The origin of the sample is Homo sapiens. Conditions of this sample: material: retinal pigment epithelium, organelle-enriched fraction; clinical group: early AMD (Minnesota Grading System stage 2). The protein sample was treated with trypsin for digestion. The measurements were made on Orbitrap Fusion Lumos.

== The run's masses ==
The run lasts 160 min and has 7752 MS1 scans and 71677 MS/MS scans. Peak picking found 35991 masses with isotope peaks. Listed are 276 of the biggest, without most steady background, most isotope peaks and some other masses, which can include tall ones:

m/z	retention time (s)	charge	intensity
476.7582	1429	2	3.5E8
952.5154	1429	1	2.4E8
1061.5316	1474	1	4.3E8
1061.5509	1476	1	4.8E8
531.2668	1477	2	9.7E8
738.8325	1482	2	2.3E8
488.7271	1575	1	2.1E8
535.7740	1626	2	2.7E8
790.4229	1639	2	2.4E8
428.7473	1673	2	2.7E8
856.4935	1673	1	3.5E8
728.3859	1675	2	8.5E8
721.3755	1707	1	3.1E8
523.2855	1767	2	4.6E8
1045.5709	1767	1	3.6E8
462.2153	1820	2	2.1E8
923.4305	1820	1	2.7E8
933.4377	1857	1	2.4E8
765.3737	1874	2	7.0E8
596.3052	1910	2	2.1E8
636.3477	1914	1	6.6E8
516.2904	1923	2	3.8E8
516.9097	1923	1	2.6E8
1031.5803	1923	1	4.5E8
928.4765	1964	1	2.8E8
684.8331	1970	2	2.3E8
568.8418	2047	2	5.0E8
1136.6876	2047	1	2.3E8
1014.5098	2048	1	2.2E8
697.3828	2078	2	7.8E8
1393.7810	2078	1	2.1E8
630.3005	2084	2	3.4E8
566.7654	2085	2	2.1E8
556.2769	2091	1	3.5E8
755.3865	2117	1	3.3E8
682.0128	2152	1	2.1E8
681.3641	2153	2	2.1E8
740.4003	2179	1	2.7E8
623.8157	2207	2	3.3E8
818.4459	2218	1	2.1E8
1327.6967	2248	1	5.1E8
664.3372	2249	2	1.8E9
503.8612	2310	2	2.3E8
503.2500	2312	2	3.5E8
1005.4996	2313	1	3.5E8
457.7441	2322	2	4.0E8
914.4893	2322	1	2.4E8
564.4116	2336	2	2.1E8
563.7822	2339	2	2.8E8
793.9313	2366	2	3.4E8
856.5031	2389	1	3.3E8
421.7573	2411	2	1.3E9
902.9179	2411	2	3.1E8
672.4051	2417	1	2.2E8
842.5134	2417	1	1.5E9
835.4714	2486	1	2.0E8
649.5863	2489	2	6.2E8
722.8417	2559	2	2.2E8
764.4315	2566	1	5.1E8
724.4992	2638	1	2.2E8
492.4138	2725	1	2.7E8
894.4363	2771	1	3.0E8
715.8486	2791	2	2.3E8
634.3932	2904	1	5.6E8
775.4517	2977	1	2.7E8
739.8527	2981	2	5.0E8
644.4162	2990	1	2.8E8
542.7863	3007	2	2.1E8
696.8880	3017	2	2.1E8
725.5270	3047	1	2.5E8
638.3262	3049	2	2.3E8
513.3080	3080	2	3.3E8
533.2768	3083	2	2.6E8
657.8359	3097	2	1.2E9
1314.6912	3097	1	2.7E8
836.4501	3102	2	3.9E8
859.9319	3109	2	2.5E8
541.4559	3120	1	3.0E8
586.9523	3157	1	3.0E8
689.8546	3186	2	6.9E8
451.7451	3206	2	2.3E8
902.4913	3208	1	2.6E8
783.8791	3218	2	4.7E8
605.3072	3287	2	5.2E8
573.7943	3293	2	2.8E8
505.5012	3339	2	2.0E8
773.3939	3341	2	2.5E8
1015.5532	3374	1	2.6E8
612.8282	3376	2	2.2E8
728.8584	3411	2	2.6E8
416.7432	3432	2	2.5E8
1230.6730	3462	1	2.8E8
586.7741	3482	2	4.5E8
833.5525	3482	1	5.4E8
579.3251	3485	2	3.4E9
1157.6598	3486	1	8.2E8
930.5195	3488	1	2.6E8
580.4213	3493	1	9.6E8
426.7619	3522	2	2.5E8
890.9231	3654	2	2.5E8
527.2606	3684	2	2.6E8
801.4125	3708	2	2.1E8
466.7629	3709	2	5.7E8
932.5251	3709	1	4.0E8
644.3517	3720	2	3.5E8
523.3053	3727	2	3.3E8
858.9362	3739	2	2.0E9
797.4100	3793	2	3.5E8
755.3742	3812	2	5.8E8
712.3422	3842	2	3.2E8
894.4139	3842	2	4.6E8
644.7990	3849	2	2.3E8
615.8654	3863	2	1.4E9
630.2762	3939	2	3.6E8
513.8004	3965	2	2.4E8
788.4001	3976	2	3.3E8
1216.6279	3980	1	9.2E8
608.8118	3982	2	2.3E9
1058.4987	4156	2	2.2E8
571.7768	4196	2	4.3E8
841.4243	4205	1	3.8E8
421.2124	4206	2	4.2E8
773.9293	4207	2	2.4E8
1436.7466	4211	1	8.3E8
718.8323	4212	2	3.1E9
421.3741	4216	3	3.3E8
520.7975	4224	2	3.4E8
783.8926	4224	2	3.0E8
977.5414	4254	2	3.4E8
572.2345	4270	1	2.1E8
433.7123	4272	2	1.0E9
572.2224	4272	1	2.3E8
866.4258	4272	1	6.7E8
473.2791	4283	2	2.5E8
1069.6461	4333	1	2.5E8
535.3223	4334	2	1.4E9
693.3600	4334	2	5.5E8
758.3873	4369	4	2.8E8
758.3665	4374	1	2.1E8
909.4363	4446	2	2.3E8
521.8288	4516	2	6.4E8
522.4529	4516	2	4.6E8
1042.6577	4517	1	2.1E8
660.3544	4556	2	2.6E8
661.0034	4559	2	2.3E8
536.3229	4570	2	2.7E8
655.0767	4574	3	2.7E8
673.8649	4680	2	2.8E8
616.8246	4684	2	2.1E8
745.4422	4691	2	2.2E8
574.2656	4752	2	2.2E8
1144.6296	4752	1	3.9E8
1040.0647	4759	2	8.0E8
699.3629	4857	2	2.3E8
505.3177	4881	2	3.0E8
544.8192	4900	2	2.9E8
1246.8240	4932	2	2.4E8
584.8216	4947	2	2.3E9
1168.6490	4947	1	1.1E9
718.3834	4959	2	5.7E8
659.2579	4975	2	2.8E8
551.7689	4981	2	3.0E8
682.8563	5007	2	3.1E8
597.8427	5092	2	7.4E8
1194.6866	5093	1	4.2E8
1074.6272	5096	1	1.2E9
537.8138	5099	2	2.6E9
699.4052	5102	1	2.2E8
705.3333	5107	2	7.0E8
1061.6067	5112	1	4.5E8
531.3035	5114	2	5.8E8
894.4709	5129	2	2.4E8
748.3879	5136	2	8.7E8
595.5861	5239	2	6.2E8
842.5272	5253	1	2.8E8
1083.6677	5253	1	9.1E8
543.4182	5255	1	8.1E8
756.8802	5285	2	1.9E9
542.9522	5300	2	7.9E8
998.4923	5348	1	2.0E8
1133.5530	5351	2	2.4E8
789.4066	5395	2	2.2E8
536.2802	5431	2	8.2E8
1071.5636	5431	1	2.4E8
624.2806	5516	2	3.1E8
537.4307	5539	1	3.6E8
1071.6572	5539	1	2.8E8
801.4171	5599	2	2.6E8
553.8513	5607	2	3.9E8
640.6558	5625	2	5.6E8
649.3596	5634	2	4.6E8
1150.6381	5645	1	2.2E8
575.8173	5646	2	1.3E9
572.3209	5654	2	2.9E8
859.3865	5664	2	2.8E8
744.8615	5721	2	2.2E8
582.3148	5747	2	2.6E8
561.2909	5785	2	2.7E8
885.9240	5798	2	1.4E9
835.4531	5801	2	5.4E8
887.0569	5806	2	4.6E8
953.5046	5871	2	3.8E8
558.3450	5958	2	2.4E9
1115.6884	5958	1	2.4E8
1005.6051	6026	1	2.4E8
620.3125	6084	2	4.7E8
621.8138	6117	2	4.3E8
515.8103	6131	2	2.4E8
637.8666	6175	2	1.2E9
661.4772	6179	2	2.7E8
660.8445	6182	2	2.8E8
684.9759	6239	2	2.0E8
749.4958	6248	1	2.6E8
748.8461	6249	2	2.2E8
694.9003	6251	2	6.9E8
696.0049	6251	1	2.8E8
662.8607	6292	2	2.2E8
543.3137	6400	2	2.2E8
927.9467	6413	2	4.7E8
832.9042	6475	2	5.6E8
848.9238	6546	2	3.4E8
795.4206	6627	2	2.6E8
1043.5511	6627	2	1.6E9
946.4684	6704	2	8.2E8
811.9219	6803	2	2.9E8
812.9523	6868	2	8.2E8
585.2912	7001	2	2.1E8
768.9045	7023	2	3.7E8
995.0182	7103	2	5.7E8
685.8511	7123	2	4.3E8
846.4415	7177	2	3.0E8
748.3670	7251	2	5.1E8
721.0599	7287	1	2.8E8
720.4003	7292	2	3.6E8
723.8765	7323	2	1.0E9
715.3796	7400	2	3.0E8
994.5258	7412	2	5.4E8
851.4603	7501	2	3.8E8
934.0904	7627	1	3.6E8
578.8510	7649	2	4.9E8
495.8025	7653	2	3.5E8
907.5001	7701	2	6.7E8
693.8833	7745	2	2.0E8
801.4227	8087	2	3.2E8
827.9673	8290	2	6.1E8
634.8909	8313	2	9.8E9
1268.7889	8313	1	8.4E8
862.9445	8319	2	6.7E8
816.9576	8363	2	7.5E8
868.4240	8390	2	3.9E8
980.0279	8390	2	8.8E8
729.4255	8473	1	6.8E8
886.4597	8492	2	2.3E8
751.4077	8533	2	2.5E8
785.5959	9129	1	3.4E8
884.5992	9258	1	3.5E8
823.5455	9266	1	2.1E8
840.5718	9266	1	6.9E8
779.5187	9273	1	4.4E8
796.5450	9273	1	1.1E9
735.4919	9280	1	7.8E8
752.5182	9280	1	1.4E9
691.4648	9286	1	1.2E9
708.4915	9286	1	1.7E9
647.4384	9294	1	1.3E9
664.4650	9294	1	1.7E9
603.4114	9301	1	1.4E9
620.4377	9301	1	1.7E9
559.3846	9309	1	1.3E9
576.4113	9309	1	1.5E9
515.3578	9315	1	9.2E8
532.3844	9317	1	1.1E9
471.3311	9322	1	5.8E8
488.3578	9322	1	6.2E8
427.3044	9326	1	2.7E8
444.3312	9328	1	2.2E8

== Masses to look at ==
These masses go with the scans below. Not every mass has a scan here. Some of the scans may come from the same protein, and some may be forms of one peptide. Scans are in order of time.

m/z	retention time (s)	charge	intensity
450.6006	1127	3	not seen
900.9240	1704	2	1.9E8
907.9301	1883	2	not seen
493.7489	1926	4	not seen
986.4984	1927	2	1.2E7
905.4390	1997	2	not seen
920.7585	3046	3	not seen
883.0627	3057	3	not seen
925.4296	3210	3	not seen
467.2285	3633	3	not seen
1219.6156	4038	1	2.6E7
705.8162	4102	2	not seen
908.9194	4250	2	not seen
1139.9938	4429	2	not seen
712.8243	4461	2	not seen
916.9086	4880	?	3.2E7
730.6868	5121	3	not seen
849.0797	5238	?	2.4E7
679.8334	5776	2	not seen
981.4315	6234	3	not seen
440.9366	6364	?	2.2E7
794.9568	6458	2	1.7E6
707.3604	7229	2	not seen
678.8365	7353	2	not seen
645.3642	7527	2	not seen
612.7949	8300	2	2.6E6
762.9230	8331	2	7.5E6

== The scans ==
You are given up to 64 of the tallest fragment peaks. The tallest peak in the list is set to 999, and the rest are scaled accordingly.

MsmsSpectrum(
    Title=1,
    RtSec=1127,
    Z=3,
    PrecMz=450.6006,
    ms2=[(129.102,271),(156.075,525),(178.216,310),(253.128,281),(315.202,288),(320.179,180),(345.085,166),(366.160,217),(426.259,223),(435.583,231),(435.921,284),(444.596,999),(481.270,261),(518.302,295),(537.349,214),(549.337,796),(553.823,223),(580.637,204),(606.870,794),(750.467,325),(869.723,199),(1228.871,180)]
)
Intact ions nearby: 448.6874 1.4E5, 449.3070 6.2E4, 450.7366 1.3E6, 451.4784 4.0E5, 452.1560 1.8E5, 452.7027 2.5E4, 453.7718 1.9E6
Peaks accounted for: 320.179 b5++; 553.823 b9++; 129.102 y1-H2O+; 444.596 p-H2O+++
Candidate: KERQPIKPEPK (uncertain, 45%)
From: IQ domain-containing protein M (IQCM, A0A1B0GVH7), if the peptide is right

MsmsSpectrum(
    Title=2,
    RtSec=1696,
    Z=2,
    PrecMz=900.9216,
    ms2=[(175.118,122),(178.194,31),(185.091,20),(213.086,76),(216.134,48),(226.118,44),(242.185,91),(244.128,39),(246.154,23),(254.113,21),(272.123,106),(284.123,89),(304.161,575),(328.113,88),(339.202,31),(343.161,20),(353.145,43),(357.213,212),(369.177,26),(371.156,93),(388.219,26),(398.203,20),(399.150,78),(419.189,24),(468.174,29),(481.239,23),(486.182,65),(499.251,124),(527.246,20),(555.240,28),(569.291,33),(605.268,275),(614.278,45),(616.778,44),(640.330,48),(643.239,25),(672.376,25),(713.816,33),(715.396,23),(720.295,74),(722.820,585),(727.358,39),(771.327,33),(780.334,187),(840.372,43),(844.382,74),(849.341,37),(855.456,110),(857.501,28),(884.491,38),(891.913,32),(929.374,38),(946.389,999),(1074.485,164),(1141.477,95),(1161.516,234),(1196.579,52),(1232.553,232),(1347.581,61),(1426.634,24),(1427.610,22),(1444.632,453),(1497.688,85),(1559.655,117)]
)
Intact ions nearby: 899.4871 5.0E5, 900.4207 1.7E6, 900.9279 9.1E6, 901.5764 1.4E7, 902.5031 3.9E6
Peaks accounted for: 175.118 y1+; 304.161 y2+; 419.189 y3+; 605.268 y4+; 720.295 y5+; 849.341 y6+; 946.389 y7+; 1074.485 y8+; 1161.516 y9+; 1232.553 y10+; 616.778 y10++; 1347.581 y11+; 1444.632 y12+; 722.820 y12++; 1559.655 y13+; 780.334 y13++; 844.382 y14++; 242.185 b2+; 357.213 b3+; 569.291 b5+; 640.330 b6+; 727.358 b7+; 855.456 b8+; 1196.579 b11+; 1497.688 b13+; 1426.634 y12-H2O+; 1427.610 y12-NH3+; 713.816 y12-H2O++; 771.327 y13-H2O++; 339.202 b3-H2O+; 891.913 p-H2O++; 185.091 internal DP-CO; 213.086 internal DP; 216.134 internal SK; 244.128 internal KD; 284.123 internal PDA; 328.113 internal DPD; 371.156 internal PDAS; 399.150 internal DPDA; 499.251 internal PDASK; 643.239 internal PEDWD
Candidate: IKDPDASKPEDWDER (secure, 99%)
From: Calreticulin (CALR, P27797)

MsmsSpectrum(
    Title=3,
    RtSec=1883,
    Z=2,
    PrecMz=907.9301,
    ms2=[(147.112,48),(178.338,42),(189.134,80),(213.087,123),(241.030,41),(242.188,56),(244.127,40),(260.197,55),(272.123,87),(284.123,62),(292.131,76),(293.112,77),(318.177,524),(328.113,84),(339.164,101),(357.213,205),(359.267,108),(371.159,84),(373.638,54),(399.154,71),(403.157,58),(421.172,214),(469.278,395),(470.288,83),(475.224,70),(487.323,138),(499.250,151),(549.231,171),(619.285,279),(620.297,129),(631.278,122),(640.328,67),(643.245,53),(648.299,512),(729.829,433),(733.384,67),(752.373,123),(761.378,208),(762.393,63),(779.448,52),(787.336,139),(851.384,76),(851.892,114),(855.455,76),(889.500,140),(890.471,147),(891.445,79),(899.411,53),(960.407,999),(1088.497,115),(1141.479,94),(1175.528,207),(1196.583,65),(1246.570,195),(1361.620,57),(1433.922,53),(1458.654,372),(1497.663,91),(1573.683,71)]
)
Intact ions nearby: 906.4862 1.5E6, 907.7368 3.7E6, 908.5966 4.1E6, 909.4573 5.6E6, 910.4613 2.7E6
Against scan 2, the neutral mass is about 14.02 Da heavier. The peaks in common include that scan's b2+, b3+, b6+, b8+, b11+ and b13+. Moved by the same mass: that scan's y1+ to 189.134, y2+ to 318.177, y4+ to 619.285, y7+ to 960.407, y8+ to 1088.497.
Peaks accounted for: 189.134 y1+; 318.177 y2+; 619.285 y4+; 960.407 y7+; 1088.497 y8+; 1175.528 y9+; 1246.570 y10+; 1361.620 y11+; 1458.654 y12+; 729.829 y12++; 1573.683 y13+; 787.336 y13++; 851.384 y14++; 242.188 b2+; 357.213 b3+; 640.328 b6+; 855.455 b8+; 1196.583 b11+; 1497.663 b13+; 899.411 p-NH3++; 213.087 internal DP; 284.123 internal PDA; 328.113 internal DPD; 399.154 internal DPDA; 499.250 internal PDASK; 851.892 y14++ iso1
Candidate: IKDPDASKPEDWDER(me) (favoured, 80%); alternatively IKDPDASKPEDWDE(me)R (outside chance, 10%)
These differ only in where the modification sits.
From: Calreticulin (CALR, P27797)

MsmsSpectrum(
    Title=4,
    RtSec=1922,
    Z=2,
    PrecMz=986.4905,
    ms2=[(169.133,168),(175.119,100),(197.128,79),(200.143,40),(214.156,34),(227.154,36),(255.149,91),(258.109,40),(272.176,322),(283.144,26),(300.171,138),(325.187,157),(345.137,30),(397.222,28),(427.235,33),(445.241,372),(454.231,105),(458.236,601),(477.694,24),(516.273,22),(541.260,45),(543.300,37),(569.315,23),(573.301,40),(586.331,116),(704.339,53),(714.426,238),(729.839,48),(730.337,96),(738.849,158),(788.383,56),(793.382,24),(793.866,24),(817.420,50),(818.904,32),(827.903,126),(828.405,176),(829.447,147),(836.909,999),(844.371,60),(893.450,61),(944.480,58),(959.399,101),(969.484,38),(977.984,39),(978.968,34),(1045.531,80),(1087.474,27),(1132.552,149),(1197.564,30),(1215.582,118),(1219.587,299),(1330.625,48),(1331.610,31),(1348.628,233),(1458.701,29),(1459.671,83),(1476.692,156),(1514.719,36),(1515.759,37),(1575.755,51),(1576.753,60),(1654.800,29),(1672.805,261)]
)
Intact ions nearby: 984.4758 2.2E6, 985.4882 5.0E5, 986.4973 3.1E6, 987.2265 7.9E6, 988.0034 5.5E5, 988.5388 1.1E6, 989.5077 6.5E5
Peaks accounted for: 175.119 y1+; 458.236 y4+; 586.331 y5+; 714.426 y6+; 829.447 y7+; 944.480 y8+; 1045.531 y9+; 1132.552 y10+; 1219.587 y11+; 1348.628 y12+; 1476.692 y13+; 738.849 y13++; 1575.755 y14+; 788.383 y14++; 1672.805 y15+; 836.909 y15++; 893.450 y16++; 300.171 b2+; 397.222 b3+; 1330.625 y12-H2O+; 1331.610 y12-NH3+; 1459.671 y13-NH3+; 729.839 y13-H2O++; 730.337 y13-NH3++; 1654.800 y15-H2O+; 827.903 y15-H2O++; 828.405 y15-NH3++; 272.176 a2+; 977.984 p-NH3++; 169.133 internal PV-CO; 197.128 internal PV; 258.109 internal QE; 325.187 internal PVQ; 345.137 internal QES; 454.231 internal PVQE; 541.260 internal PVQES; 1576.753 y14+ iso1
Candidate: WLPVQESSTDDKKPGER (secure, 99%)
From: Signal peptidase complex subunit 1 (SPCS1, Q9Y6A9)

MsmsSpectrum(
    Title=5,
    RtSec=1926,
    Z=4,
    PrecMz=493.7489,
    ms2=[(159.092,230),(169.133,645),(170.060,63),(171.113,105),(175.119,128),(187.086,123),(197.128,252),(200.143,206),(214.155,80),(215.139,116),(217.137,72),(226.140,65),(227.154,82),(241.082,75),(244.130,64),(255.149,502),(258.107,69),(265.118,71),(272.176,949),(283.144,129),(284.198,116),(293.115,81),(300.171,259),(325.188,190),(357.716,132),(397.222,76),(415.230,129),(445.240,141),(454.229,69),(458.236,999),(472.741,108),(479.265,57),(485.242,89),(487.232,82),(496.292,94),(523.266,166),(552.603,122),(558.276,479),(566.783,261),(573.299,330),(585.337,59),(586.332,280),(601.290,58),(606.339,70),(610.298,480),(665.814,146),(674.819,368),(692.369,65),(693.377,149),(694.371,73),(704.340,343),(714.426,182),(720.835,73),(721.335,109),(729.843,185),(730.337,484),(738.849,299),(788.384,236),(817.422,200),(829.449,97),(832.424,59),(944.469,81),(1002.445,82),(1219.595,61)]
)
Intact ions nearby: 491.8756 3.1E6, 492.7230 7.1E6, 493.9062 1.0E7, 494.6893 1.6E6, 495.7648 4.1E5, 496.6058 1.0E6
The same neutral mass as scan 4, in a different charge state and at about the same time. Recurring here: scan 4's y1+, y4+, y5+, y6+, y7+, y11+, y13++ and y14++.
Peaks accounted for: 175.119 y1+; 458.236 y4+; 586.332 y5+; 714.426 y6+; 357.716 y6++; 829.449 y7+; 415.230 y7++; 472.741 y8++; 523.266 y9++; 566.783 y10++; 1219.595 y11+; 610.298 y11++; 674.819 y12++; 738.849 y13++; 788.384 y14++; 558.276 y15+++; 300.171 b2+; 397.222 b3+; 496.292 b4+; 601.290 y11-H2O++; 665.814 y12-H2O++; 729.843 y13-H2O++; 730.337 y13-NH3++; 606.339 b5-H2O+; 272.176 a2+; 169.133 internal PV-CO; 197.128 internal PV; 244.130 internal DK; 258.107 internal QE; 325.188 internal PVQ; 454.229 internal PVQE; 159.092 imm(W)
Candidate: WLPVQESSTDDKKPGER (secure, 99%)
From: Signal peptidase complex subunit 1 (SPCS1, Q9Y6A9)

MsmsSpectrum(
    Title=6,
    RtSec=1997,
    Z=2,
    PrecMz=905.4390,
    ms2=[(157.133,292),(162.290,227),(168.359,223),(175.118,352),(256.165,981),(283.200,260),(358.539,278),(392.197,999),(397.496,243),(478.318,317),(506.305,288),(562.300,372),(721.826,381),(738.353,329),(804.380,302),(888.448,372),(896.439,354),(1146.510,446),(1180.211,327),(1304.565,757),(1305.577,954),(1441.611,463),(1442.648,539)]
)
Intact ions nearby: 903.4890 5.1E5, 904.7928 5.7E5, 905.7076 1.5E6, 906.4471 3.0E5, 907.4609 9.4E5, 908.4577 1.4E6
Peaks accounted for: 392.197 y4+; 562.300 y6+; 1146.510 y11+; 1304.565 y13+; 1441.611 y14+; 256.165 b3+; 506.305 b5+; 1305.577 b13+; 738.353 b15++; 804.380 y16-H2O++; 157.133 a2+; 896.439 p-H2O++
Candidate: ALALHGTC(cam)TGEHGIGMGK (probable, 90%)
From: Probable D-lactate dehydrogenase, mitochondrial (LDHD, Q86WU2)

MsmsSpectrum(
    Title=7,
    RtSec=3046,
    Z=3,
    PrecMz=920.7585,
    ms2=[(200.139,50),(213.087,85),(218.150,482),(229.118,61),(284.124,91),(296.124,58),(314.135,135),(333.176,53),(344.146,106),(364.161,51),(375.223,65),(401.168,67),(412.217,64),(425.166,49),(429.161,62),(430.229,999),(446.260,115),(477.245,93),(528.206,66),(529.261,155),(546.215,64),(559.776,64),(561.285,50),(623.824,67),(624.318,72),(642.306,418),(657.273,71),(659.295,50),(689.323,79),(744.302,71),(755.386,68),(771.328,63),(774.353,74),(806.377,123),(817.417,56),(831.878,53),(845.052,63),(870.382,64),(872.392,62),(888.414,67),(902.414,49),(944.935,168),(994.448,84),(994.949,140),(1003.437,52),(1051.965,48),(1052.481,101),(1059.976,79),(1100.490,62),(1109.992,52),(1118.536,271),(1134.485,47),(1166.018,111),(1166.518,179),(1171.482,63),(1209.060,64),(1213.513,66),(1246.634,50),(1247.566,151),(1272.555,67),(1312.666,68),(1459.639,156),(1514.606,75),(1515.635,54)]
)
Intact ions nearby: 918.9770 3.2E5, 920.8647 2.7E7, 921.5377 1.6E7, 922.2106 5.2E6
Peaks accounted for: 218.150 y2+; 333.176 y3+; 430.229 y4+; 642.306 y6+; 755.386 y7+; 1118.536 y10+; 559.776 y10++; 1246.634 y11+; 623.824 y11++; 831.878 y14++; 944.935 y16++; 1052.481 y18++; 1109.992 y19++; 1209.060 y21++; 806.377 y21+++; 229.118 b2+; 344.146 b3+; 657.273 b6+; 744.302 b7+; 872.392 b8+; 1213.513 b11+; 1514.606 b13+; 870.382 b15++; 1003.437 b17++; 1059.976 b18++; 1166.018 b20++; 200.139 y2-H2O+; 412.217 y4-H2O+; 994.448 b17-H2O++; 213.087 internal DP; 284.124 internal PDA; 296.124 internal DPT-H2O; 314.135 internal DPT; 364.161 internal PEH; 401.168 internal PTDS; 425.166 internal PDPD; 429.161 internal DDPT; 477.245 internal PEHI; 528.206 internal PEDW; 529.261 internal PTDSK; 689.323 internal PEHIPD; 771.328 internal PEDWDK; 994.949 b17-H2O++ iso1; 1166.518 b20++ iso1
Candidate: IDDPTDSKPEDWDKPEHIPDPDAK (secure, 99%)
From: Calreticulin (CALR, P27797)

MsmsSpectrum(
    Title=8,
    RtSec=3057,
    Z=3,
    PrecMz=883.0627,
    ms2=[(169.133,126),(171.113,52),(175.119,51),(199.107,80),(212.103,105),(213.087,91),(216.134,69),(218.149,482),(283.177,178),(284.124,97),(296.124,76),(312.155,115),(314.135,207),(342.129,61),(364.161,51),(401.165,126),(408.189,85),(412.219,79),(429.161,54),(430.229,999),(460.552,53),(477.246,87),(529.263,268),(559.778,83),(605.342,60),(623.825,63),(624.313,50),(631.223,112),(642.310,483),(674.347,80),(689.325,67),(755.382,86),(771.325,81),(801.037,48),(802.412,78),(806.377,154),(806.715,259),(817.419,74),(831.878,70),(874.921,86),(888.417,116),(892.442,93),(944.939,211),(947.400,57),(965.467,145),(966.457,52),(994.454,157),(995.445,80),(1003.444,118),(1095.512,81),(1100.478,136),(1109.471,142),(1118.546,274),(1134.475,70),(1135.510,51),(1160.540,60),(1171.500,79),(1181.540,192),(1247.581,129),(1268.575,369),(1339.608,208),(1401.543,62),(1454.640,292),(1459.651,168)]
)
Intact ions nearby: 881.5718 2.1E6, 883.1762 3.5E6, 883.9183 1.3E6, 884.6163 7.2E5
Against scan 7, this peptide measures about 113.09 Da lighter. Shared peaks include scan 7's y2+, y4+, y6+, y10+, y10++, y11++, y16++ and y21+++. Shifted by that mass, divided by the ion's charge: that scan's b7+ to 631.223 (b6+ here), b13+ to 1401.543 (b12+ here), b18++ to 1003.444 (b17++ here), b20++ to 1109.471 (b19++ here).
Peaks accounted for: 218.149 y2+; 430.229 y4+; 642.310 y6+; 892.442 y8+; 1118.546 y10+; 559.778 y10++; 623.825 y11++; 944.939 y16++; 1160.540 y20++; 806.377 y21+++; 429.161 b4+; 631.223 b6+; 1401.543 b12+; 1003.444 b17++; 1109.471 b19++; 412.219 y4-H2O+; 1100.478 b19-H2O++; 401.165 a4+; 171.113 internal PT-CO; 199.107 internal PT; 213.087 internal DP; 216.134 internal SK; 284.124 internal PDA; 296.124 internal DPT-H2O; 314.135 internal DPT; 342.129 internal PED; 364.161 internal PEH; 477.246 internal PEHI; 529.263 internal PTDSK; 689.325 internal PEHIPD; 806.715 y21+++ iso1
Candidate: DDPTDSKPEDWDKPEHIPDPDAK (secure, 99%)
From: Calreticulin (CALR, P27797)

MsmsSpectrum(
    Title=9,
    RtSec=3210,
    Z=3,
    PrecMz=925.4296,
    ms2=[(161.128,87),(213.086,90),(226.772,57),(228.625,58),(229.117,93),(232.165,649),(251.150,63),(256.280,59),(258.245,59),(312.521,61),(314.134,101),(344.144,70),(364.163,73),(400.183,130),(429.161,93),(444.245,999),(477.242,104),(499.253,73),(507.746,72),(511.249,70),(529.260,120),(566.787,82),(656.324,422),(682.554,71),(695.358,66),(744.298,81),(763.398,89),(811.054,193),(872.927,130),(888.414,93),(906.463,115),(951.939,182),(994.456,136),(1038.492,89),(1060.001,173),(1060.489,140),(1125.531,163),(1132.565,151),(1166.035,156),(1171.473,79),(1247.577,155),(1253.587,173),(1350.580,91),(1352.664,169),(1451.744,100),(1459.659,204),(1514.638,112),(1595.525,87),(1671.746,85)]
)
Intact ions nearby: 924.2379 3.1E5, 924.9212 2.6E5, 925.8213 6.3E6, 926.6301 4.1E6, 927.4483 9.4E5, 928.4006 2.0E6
Peaks accounted for: no assignments
Candidate: unidentified

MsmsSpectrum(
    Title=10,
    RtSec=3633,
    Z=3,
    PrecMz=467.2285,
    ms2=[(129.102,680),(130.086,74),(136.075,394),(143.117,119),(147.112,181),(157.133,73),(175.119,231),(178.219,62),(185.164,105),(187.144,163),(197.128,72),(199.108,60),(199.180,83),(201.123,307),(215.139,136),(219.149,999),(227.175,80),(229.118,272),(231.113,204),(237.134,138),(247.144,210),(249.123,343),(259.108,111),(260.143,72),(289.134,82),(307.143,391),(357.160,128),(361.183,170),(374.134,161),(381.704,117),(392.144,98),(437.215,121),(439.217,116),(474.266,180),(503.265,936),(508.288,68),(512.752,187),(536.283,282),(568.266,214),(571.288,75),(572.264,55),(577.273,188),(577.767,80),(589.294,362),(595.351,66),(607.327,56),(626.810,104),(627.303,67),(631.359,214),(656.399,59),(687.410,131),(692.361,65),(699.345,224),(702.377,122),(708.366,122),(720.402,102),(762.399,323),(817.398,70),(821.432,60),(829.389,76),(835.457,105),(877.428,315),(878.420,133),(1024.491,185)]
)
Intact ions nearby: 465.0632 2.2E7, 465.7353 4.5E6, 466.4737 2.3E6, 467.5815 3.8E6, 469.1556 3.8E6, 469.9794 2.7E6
Peaks accounted for: 147.112 y1+; 307.143 y2+; 503.265 y4+; 631.359 y5+; 762.399 y6+; 381.704 y6++; 877.428 y7+; 439.217 y7++; 1024.491 y8+; 512.752 y8++; 577.273 y9++; 626.810 y10++; 247.144 b2+; 129.102 y1-H2O+; 130.086 y1-NH3+; 289.134 y2-H2O+; 568.266 y9-H2O++; 219.149 a2+; 197.128 internal PV; 201.123 internal VE-CO; 229.118 internal VE; 260.143 internal MK; 357.160 internal PVC(cam); 374.134 internal EFD-H2O; 392.144 internal EFD
Candidate: FVEFDMKPVC(cam)K (secure, 99%)
From: LIM and senescent cell antigen-like-containing domain protein 1 (LIMS1, P48059) (or a close relative)

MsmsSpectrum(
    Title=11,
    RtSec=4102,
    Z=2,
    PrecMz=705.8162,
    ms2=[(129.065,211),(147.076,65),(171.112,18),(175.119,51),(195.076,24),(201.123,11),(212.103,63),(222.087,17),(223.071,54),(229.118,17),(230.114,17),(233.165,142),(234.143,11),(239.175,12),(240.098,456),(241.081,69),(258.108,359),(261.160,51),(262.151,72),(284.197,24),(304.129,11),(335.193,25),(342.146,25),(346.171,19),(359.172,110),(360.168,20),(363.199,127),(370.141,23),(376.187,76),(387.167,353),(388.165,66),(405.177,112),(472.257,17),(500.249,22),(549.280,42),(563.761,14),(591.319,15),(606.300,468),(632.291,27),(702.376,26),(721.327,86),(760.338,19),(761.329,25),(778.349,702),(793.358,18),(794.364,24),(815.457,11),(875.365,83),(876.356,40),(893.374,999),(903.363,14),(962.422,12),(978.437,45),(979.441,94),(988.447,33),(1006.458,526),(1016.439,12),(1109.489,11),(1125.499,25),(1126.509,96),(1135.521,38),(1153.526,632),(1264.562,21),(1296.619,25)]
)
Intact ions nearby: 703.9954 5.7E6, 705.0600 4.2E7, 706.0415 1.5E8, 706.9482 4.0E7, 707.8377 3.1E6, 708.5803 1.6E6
Peaks accounted for: 175.119 y1+; 262.151 y2+; 363.199 y3+; 549.280 y4+; 606.300 y5+; 721.327 y6+; 778.349 y7+; 893.374 y8+; 1006.458 y9+; 1153.526 y10+; 258.108 b2+; 405.177 b3+; 346.171 y3-NH3+; 760.338 y7-H2O+; 875.365 y8-H2O+; 876.356 y8-NH3+; 988.447 y9-H2O+; 1135.521 y10-H2O+; 1264.562 y11-NH3+; 632.291 y11-H2O++; 240.098 b2-H2O+; 241.081 b2-NH3+; 387.167 b3-H2O+; 500.249 b4-H2O+; 230.114 a2+; 201.123 internal LD-CO; 229.118 internal LD; 233.165 internal FL-CO; 261.160 internal FL; 376.187 internal FLD
Candidate: EQFLDGDGWTSR (secure, 99%)
From: Calreticulin (CALR, P27797)
Looks chimeric with: IGIFGQDEDVTSK/2 at m/z 704.85, with 171.112 b2+; 234.143 y2+; 284.197 b3+; 335.193 y3+; 793.358 y7+; 978.437 y9+; 1125.499 y10+

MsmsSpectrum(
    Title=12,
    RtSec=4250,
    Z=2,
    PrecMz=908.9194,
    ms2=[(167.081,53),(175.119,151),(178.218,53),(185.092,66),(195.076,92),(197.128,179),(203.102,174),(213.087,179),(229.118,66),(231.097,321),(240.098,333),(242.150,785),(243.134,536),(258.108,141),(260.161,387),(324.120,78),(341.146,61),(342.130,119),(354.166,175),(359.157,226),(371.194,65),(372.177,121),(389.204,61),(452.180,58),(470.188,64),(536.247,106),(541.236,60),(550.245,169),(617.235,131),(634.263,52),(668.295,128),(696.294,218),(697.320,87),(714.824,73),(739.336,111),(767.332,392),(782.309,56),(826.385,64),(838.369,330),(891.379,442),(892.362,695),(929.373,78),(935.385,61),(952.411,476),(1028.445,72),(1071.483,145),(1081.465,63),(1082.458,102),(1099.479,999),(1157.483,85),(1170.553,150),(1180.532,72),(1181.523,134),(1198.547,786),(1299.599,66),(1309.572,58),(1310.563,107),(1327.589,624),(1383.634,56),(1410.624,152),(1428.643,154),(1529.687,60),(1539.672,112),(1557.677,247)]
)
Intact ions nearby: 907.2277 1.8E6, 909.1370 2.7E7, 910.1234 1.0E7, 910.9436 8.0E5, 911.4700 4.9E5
Peaks accounted for: no assignments
Candidate: none found

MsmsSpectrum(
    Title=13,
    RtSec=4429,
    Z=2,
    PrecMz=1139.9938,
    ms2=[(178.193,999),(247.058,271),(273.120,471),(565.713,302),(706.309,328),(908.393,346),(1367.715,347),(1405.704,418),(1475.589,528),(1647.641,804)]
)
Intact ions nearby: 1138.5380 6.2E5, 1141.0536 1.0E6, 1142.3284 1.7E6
Peaks accounted for: 908.393 y8+; 1475.589 y13+; 1647.641 y15+; 273.120 b3+
Candidate: SGQVFLGDYSSETSEDDDSLK (uncertain, 60%)
From: Cholesterol transporter ABCA5 (ABCA5, Q8WWZ7), if the peptide is right

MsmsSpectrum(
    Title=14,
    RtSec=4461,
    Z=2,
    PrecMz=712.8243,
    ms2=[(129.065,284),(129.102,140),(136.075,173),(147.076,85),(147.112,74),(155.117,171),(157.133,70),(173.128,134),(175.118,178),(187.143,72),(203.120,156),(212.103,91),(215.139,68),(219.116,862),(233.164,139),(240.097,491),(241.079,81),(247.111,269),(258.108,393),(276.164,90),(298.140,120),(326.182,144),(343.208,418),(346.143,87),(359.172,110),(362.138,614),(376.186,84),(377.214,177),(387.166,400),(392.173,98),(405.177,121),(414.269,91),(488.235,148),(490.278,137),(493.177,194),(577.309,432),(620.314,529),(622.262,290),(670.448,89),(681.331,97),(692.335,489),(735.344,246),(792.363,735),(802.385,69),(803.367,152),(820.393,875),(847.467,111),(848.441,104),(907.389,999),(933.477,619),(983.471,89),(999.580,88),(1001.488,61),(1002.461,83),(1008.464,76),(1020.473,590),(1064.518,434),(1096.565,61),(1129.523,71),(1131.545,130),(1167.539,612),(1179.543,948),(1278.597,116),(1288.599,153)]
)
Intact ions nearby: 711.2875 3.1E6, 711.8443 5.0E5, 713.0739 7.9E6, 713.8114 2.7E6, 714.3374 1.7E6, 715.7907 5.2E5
Against scan 11, this peptide measures about 14.02 Da heavier. Recurring here: scan 11's b2+ and b3+. Moved by the same mass: that scan's y2+ to 276.164, y3+ to 377.214, y5+ to 620.314, y6+ to 735.344, y7+ to 792.363.
Peaks accounted for: 276.164 y2+; 377.214 y3+; 620.314 y5+; 735.344 y6+; 792.363 y7+; 907.389 y8+; 1020.473 y9+; 1167.539 y10+; 258.108 b2+; 405.177 b3+; 359.172 y6-H2O++; 1002.461 y9-H2O+; 240.097 b2-H2O+; 241.079 b2-NH3+; 387.166 b3-H2O+; 376.186 internal FLD
Candidate: EQFLDGDGWTSR(me) (uncertain, 50%)
From: Calreticulin (CALR, P27797), if the peptide is right

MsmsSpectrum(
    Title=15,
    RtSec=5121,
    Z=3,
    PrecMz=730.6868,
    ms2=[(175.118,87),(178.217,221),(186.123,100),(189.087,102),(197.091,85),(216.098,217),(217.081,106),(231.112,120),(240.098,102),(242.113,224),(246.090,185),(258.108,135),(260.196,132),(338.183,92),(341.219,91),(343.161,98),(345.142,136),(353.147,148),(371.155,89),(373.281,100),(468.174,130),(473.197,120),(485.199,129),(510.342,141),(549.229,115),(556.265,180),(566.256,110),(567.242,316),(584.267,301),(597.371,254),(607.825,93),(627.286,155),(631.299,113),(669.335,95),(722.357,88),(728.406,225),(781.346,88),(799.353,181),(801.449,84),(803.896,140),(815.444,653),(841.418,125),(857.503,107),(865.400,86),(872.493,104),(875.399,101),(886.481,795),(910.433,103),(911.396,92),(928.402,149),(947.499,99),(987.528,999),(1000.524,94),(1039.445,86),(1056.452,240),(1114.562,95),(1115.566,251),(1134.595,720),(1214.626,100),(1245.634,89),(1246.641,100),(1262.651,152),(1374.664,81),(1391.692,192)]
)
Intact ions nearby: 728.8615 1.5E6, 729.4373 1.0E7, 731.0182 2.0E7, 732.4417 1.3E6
Peaks accounted for: 260.196 y2+; 373.281 y3+; 510.342 y4+; 597.371 y5+; 728.406 y6+; 815.444 y7+; 886.481 y8+; 987.528 y9+; 1134.595 y10+; 1262.651 y11+; 1391.692 y12+; 803.896 y14++; 242.113 b3+; 371.155 b4+; 485.199 b5+; 584.267 b6+; 799.353 b8+; 928.402 b9+; 1056.452 b10+; 1245.634 y11-NH3+; 1374.664 y12-NH3+; 353.147 b4-H2O+; 468.174 b5-NH3+; 566.256 b6-H2O+; 567.242 b6-NH3+; 781.346 b8-H2O+; 343.161 a4+; 189.087 internal SE-CO; 216.098 internal SQ; 217.081 internal SE; 240.098 internal QE-H2O; 258.108 internal QE; 338.183 internal SHL; 345.142 internal SQE; 473.197 internal SQEQ; 1246.641 y11-NH3+ iso1
Candidate: GPSENVSQEQFTASMSHLLK (secure, 99%)
From: MTOR-associated protein MEAK7 (MEAK7, Q6P9B6)

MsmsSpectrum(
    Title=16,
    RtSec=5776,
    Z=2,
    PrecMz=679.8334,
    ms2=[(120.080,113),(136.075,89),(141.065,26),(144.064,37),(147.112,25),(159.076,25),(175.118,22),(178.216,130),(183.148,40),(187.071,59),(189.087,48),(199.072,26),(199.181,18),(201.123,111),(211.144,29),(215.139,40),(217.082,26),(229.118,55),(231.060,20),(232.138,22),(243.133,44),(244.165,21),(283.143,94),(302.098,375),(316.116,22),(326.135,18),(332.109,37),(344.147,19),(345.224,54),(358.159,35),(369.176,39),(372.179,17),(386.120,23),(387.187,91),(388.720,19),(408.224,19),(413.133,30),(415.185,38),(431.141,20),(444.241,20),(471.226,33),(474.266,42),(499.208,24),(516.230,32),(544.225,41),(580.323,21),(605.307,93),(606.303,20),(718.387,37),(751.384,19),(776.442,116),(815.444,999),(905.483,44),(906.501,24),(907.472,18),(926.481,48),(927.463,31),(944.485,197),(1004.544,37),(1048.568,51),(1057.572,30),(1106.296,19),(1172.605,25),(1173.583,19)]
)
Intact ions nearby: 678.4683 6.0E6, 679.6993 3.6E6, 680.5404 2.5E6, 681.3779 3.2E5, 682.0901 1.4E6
Peaks accounted for: 175.118 y1+; 232.138 y2+; 345.224 y3+; 474.266 y4+; 605.307 y5+; 718.387 y6+; 815.444 y7+; 408.224 y7++; 944.485 y8+; 1057.572 y9+; 1172.605 y10+; 187.071 b2+; 302.098 b3+; 415.185 b4+; 544.225 b5+; 926.481 y8-H2O+; 927.463 y8-NH3+; 159.076 a2+; 387.187 a4+; 516.230 a5+; 183.148 internal PI-CO; 201.123 internal DL-CO; 211.144 internal PI; 215.139 internal LE-CO; 229.118 internal DL; 231.060 internal DD; 243.133 internal LE; 344.147 internal DDL; 358.159 internal DLE; 471.226 internal EPIM
Candidate: ADDLEPIMELGR (secure, 99%)
From: Dual specificity mitogen-activated protein kinase kinase 6 (MAP2K6, P52564)

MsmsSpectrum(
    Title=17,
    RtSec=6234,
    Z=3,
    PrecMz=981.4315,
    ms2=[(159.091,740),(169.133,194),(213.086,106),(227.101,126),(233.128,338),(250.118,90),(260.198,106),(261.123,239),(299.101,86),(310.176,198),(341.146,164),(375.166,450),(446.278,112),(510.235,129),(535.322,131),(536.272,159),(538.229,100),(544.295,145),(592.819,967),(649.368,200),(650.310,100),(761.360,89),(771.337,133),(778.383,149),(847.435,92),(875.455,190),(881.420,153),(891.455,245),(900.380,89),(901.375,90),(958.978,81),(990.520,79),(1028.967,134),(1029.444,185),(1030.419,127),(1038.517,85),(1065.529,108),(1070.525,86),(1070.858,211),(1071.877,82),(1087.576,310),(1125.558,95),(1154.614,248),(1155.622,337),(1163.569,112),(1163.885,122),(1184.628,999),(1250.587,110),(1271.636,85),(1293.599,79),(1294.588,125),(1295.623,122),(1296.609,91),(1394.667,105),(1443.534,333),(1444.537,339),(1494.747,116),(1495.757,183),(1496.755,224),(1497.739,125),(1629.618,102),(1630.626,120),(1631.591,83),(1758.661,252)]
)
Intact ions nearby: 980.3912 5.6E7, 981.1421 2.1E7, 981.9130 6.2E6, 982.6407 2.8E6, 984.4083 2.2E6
Peaks accounted for: 310.176 y2+; 536.272 y4+; 650.310 y5+; 891.455 y7+; 990.520 y8+; 1087.576 y9+; 544.295 y9++; 1184.628 y10+; 592.819 y10++; 771.337 b6+; 900.380 b7+; 1443.534 b12+; 1629.618 b13+; 1758.661 b14+; 227.101 b4-NH3++; 341.146 internal NPE; 510.235 internal WEPP; 535.322 internal PPVIQ; 649.368 internal PPVIQN; 159.091 imm(W); 1444.537 b12+ iso1; 1630.626 b13+ iso1
Candidate: KPEDWDEEMD(-h2o)GEWEPPVIQNPEYK (favoured, 70%); alternatively KPEDWDEE(-h2o)MDGEWEPPVIQNPEYK (outside chance, 10%); alternatively KPEDWDEEMDGE(-h2o)WEPPVIQNPEYK (outside chance, 10%)
These differ only in where the modification sits.
From: Calreticulin (CALR, P27797)

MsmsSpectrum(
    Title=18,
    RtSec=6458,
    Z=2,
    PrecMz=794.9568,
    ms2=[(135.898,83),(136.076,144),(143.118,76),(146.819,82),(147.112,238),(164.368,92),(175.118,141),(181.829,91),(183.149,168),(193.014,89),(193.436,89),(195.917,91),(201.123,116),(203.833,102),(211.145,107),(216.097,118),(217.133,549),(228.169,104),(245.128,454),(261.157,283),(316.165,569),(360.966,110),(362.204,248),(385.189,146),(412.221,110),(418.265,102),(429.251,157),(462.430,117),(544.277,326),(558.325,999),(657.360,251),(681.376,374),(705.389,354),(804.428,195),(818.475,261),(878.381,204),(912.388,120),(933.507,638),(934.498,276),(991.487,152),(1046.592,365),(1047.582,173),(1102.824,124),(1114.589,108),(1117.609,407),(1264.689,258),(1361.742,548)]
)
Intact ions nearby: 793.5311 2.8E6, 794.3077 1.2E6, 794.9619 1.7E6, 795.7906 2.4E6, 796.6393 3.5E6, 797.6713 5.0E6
Peaks accounted for: 147.112 y1+; 261.157 y2+; 362.204 y3+; 558.325 y5+; 705.389 y6+; 818.475 y7+; 933.507 y8+; 1046.592 y9+; 1117.609 y10+; 1264.689 y11+; 1361.742 y12+; 681.376 y12++; 228.169 b2+; 211.145 b2-NH3+; 201.123 internal VT; 216.097 internal TN; 217.133 internal PF-CO; 245.128 internal PF; 316.165 internal PFA; 412.221 internal PVTN; 429.251 internal PFAI; 544.277 internal PFAID; 657.360 internal PFAIDI
Candidate: VKPFAIDIFPVTNK (secure, 99%)
From: Inactive C-alpha-formylglycine-generating enzyme 2 (SUMF2, Q8NBJ7)

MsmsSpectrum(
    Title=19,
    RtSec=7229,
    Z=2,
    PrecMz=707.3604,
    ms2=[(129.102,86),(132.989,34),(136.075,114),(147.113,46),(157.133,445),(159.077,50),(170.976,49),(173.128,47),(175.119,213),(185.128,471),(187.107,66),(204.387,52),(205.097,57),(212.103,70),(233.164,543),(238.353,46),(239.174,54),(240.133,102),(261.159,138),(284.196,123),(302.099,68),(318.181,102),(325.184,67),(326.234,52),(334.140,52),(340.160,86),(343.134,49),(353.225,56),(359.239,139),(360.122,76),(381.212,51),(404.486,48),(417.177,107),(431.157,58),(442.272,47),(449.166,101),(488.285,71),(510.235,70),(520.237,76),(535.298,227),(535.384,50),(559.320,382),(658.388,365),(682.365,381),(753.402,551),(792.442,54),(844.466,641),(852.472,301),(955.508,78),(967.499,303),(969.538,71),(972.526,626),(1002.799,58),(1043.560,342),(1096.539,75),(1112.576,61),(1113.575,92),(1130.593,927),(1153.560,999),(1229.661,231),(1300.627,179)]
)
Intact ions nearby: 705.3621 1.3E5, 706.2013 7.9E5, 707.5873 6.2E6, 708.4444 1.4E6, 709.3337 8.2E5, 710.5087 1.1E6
Peaks accounted for: 175.119 y1+; 535.298 y5+; 682.365 y6+; 753.402 y7+; 852.472 y8+; 967.499 y9+; 1096.539 y10+; 1153.560 y11+; 1300.627 y12+; 261.159 b2+; 318.181 b3+; 233.164 a2+; 302.099 internal GED; 334.140 internal FGE; 449.166 internal FGED
Candidate: IFGEDVAFGGVFR (secure, 99%)
From: 2-oxoisovalerate dehydrogenase subunit beta, mitochondrial (BCKDHB, P21953)

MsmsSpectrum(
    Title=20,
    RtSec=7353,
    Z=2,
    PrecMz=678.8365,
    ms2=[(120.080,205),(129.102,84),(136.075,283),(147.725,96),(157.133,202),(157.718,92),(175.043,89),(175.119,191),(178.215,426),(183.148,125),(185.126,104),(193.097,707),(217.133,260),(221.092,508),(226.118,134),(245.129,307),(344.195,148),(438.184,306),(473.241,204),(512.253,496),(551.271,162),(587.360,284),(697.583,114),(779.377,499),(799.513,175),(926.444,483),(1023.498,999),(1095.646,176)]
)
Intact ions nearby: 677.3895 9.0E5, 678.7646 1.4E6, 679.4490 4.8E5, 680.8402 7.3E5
Peaks accounted for: 438.184 y3+; 551.271 y4+; 779.377 y6+; 926.444 y7+; 1023.498 y8+; 512.253 y8++; 221.092 b2+; 129.102 y1-H2O+; 193.097 a2+; 217.133 internal PF-CO; 245.129 internal PF; 344.195 internal PFV; 473.241 internal PFVE; 120.080 imm(F); 136.075 imm(Y)
Candidate: GYLPFVEIC(cam)MK (secure, 99%)
From: Vacuolar protein sorting-associated protein 16 homolog (VPS16, Q9H269)

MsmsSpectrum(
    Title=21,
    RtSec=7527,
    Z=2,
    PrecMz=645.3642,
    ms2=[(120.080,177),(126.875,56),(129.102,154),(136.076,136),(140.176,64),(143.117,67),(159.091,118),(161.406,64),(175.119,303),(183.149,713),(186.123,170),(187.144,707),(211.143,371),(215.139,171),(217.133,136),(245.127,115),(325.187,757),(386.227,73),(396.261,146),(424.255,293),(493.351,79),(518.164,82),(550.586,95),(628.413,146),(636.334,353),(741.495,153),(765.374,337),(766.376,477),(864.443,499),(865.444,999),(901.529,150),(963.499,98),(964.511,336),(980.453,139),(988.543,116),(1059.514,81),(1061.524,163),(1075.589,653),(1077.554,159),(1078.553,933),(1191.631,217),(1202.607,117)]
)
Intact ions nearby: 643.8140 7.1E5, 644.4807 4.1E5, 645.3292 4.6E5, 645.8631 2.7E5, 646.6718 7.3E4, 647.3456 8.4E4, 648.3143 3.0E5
Peaks accounted for: 175.119 y1+; 628.413 y5+; 741.495 y6+; 901.529 y7+; 1075.589 y9+; 215.139 b2+; 187.144 a2+
Candidate: TLSSC(cam)LLNLIR (secure, 99%)
From: Exocyst complex component 6 (EXOC6, Q8TAG9)

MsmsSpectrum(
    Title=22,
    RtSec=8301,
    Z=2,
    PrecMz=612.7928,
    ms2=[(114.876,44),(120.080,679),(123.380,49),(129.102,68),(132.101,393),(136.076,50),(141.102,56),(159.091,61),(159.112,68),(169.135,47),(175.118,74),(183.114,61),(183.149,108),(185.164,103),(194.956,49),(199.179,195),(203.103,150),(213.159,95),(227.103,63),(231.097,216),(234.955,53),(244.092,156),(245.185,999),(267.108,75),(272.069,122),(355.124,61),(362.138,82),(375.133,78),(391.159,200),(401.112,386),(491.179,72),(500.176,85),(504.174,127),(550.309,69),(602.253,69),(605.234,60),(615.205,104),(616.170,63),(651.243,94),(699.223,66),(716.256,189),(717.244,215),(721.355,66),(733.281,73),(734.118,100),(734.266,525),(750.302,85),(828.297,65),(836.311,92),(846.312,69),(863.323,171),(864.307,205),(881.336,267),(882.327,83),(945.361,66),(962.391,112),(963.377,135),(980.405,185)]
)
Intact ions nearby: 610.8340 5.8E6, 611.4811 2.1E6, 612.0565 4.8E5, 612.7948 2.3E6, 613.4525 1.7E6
Peaks accounted for: 132.101 y1+; 245.185 y2+; 231.097 b2+; 362.138 b3+; 491.179 b4+; 734.266 b6+; 881.336 b7+; 980.405 b8+; 716.256 b6-H2O+; 717.244 b6-NH3+; 863.323 b7-H2O+; 864.307 b7-NH3+; 962.391 b8-H2O+; 963.377 b8-NH3+; 203.103 a2+; 185.164 internal VL-CO; 213.159 internal VL; 244.092 internal EN; 375.133 internal MEN; 391.159 internal NEF; 504.174 internal EMEN; 120.080 imm(F)
Candidate: TEMENEFVLI (secure, 99%)
From: Keratin, type II cytoskeletal 8 (KRT8, P05787) (or a close relative)

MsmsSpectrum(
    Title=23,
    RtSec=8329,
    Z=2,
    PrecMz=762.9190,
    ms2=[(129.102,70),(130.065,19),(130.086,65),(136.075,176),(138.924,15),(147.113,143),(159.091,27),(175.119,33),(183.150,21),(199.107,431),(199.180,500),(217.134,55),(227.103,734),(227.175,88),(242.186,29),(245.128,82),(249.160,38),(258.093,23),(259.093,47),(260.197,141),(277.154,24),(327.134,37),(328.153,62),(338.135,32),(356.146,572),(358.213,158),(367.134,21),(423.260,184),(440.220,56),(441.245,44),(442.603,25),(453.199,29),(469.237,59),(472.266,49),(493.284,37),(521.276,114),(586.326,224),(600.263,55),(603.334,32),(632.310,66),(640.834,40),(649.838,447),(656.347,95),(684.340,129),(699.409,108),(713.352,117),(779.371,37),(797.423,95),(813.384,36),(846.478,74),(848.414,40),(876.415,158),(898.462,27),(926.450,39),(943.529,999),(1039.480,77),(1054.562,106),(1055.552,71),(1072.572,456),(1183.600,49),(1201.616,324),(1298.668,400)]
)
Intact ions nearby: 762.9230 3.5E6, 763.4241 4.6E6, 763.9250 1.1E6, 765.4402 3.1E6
Peaks accounted for: 147.113 y1+; 260.197 y2+; 423.260 y3+; 586.326 y4+; 699.409 y5+; 846.478 y6+; 943.529 y7+; 472.266 y7++; 1072.572 y8+; 1201.616 y9+; 1298.668 y10+; 649.838 y10++; 227.175 b2+; 129.102 y1-H2O+; 130.086 y1-NH3+; 242.186 y2-H2O+; 1054.562 y8-H2O+; 1055.552 y8-NH3+; 1183.600 y9-H2O+; 640.834 y10-H2O++; 199.180 a2+; 199.107 internal PE-CO; 217.134 internal PF-CO; 227.103 internal PE; 245.128 internal PF; 249.160 internal LY-CO; 259.093 internal EE; 277.154 internal LY; 327.134 internal YY; 338.135 internal PEE-H2O; 356.146 internal PEE; 358.213 internal PFL; 440.220 internal LYY; 453.199 internal PEEP; 521.276 internal PFLY; 600.263 internal PEEPF; 684.340 internal PFLYY; 713.352 internal PEEPFL; 797.423 internal PFLYYL; 136.075 imm(Y)
Candidate: LLPEEPFLYYLK (secure, 99%)
From: Regulator of microtubule dynamics protein 2 (RMDN2, Q96LZ7)

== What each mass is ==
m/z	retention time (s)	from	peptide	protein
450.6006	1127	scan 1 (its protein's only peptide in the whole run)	KERQPIKPEPK (only a guess)	IQCM, if the peptide is right (rests on one peptide)
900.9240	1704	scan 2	IKDPDASKPEDWDER	CALR
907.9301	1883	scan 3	IKDPDASKPEDWDER(me) (site uncertain)	CALR
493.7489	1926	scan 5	WLPVQESSTDDKKPGER	SPCS1
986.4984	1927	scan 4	WLPVQESSTDDKKPGER	SPCS1
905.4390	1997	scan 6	ALALHGTC(cam)TGEHGIGMGK	LDHD
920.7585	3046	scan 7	IDDPTDSKPEDWDKPEHIPDPDAK	CALR
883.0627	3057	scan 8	DDPTDSKPEDWDKPEHIPDPDAK	CALR
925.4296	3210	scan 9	not assigned	-
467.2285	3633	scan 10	FVEFDMKPVC(cam)K	LIMS1 (or a close relative)
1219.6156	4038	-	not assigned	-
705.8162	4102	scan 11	EQFLDGDGWTSR	CALR
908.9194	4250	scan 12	not assigned	-
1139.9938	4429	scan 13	SGQVFLGDYSSETSEDDDSLK (uncertain)	ABCA5, if the peptide is right
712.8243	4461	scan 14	EQFLDGDGWTSR(me) (uncertain)	CALR, if the peptide is right
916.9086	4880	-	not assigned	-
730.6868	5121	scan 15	GPSENVSQEQFTASMSHLLK	MEAK7
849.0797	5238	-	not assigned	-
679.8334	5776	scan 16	ADDLEPIMELGR	MAP2K6
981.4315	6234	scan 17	KPEDWDEEMD(-h2o)GEWEPPVIQNPEYK (site uncertain)	CALR
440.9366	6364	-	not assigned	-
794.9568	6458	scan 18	VKPFAIDIFPVTNK	SUMF2
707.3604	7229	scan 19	IFGEDVAFGGVFR	BCKDHB
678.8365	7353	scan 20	GYLPFVEIC(cam)MK	VPS16
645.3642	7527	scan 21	TLSSC(cam)LLNLIR	EXOC6
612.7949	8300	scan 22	TEMENEFVLI	KRT8 (or a close relative)
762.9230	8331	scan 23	LLPEEPFLYYLK	RMDN2

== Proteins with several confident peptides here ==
- Scans 2, 3, 7, 8, 11 and 17: 5 peptides of Calreticulin (CALR, P27797). These scans cover residues 25-36, 208-222 and 225-272 of its 417 residues. Scan 14 may belong here too.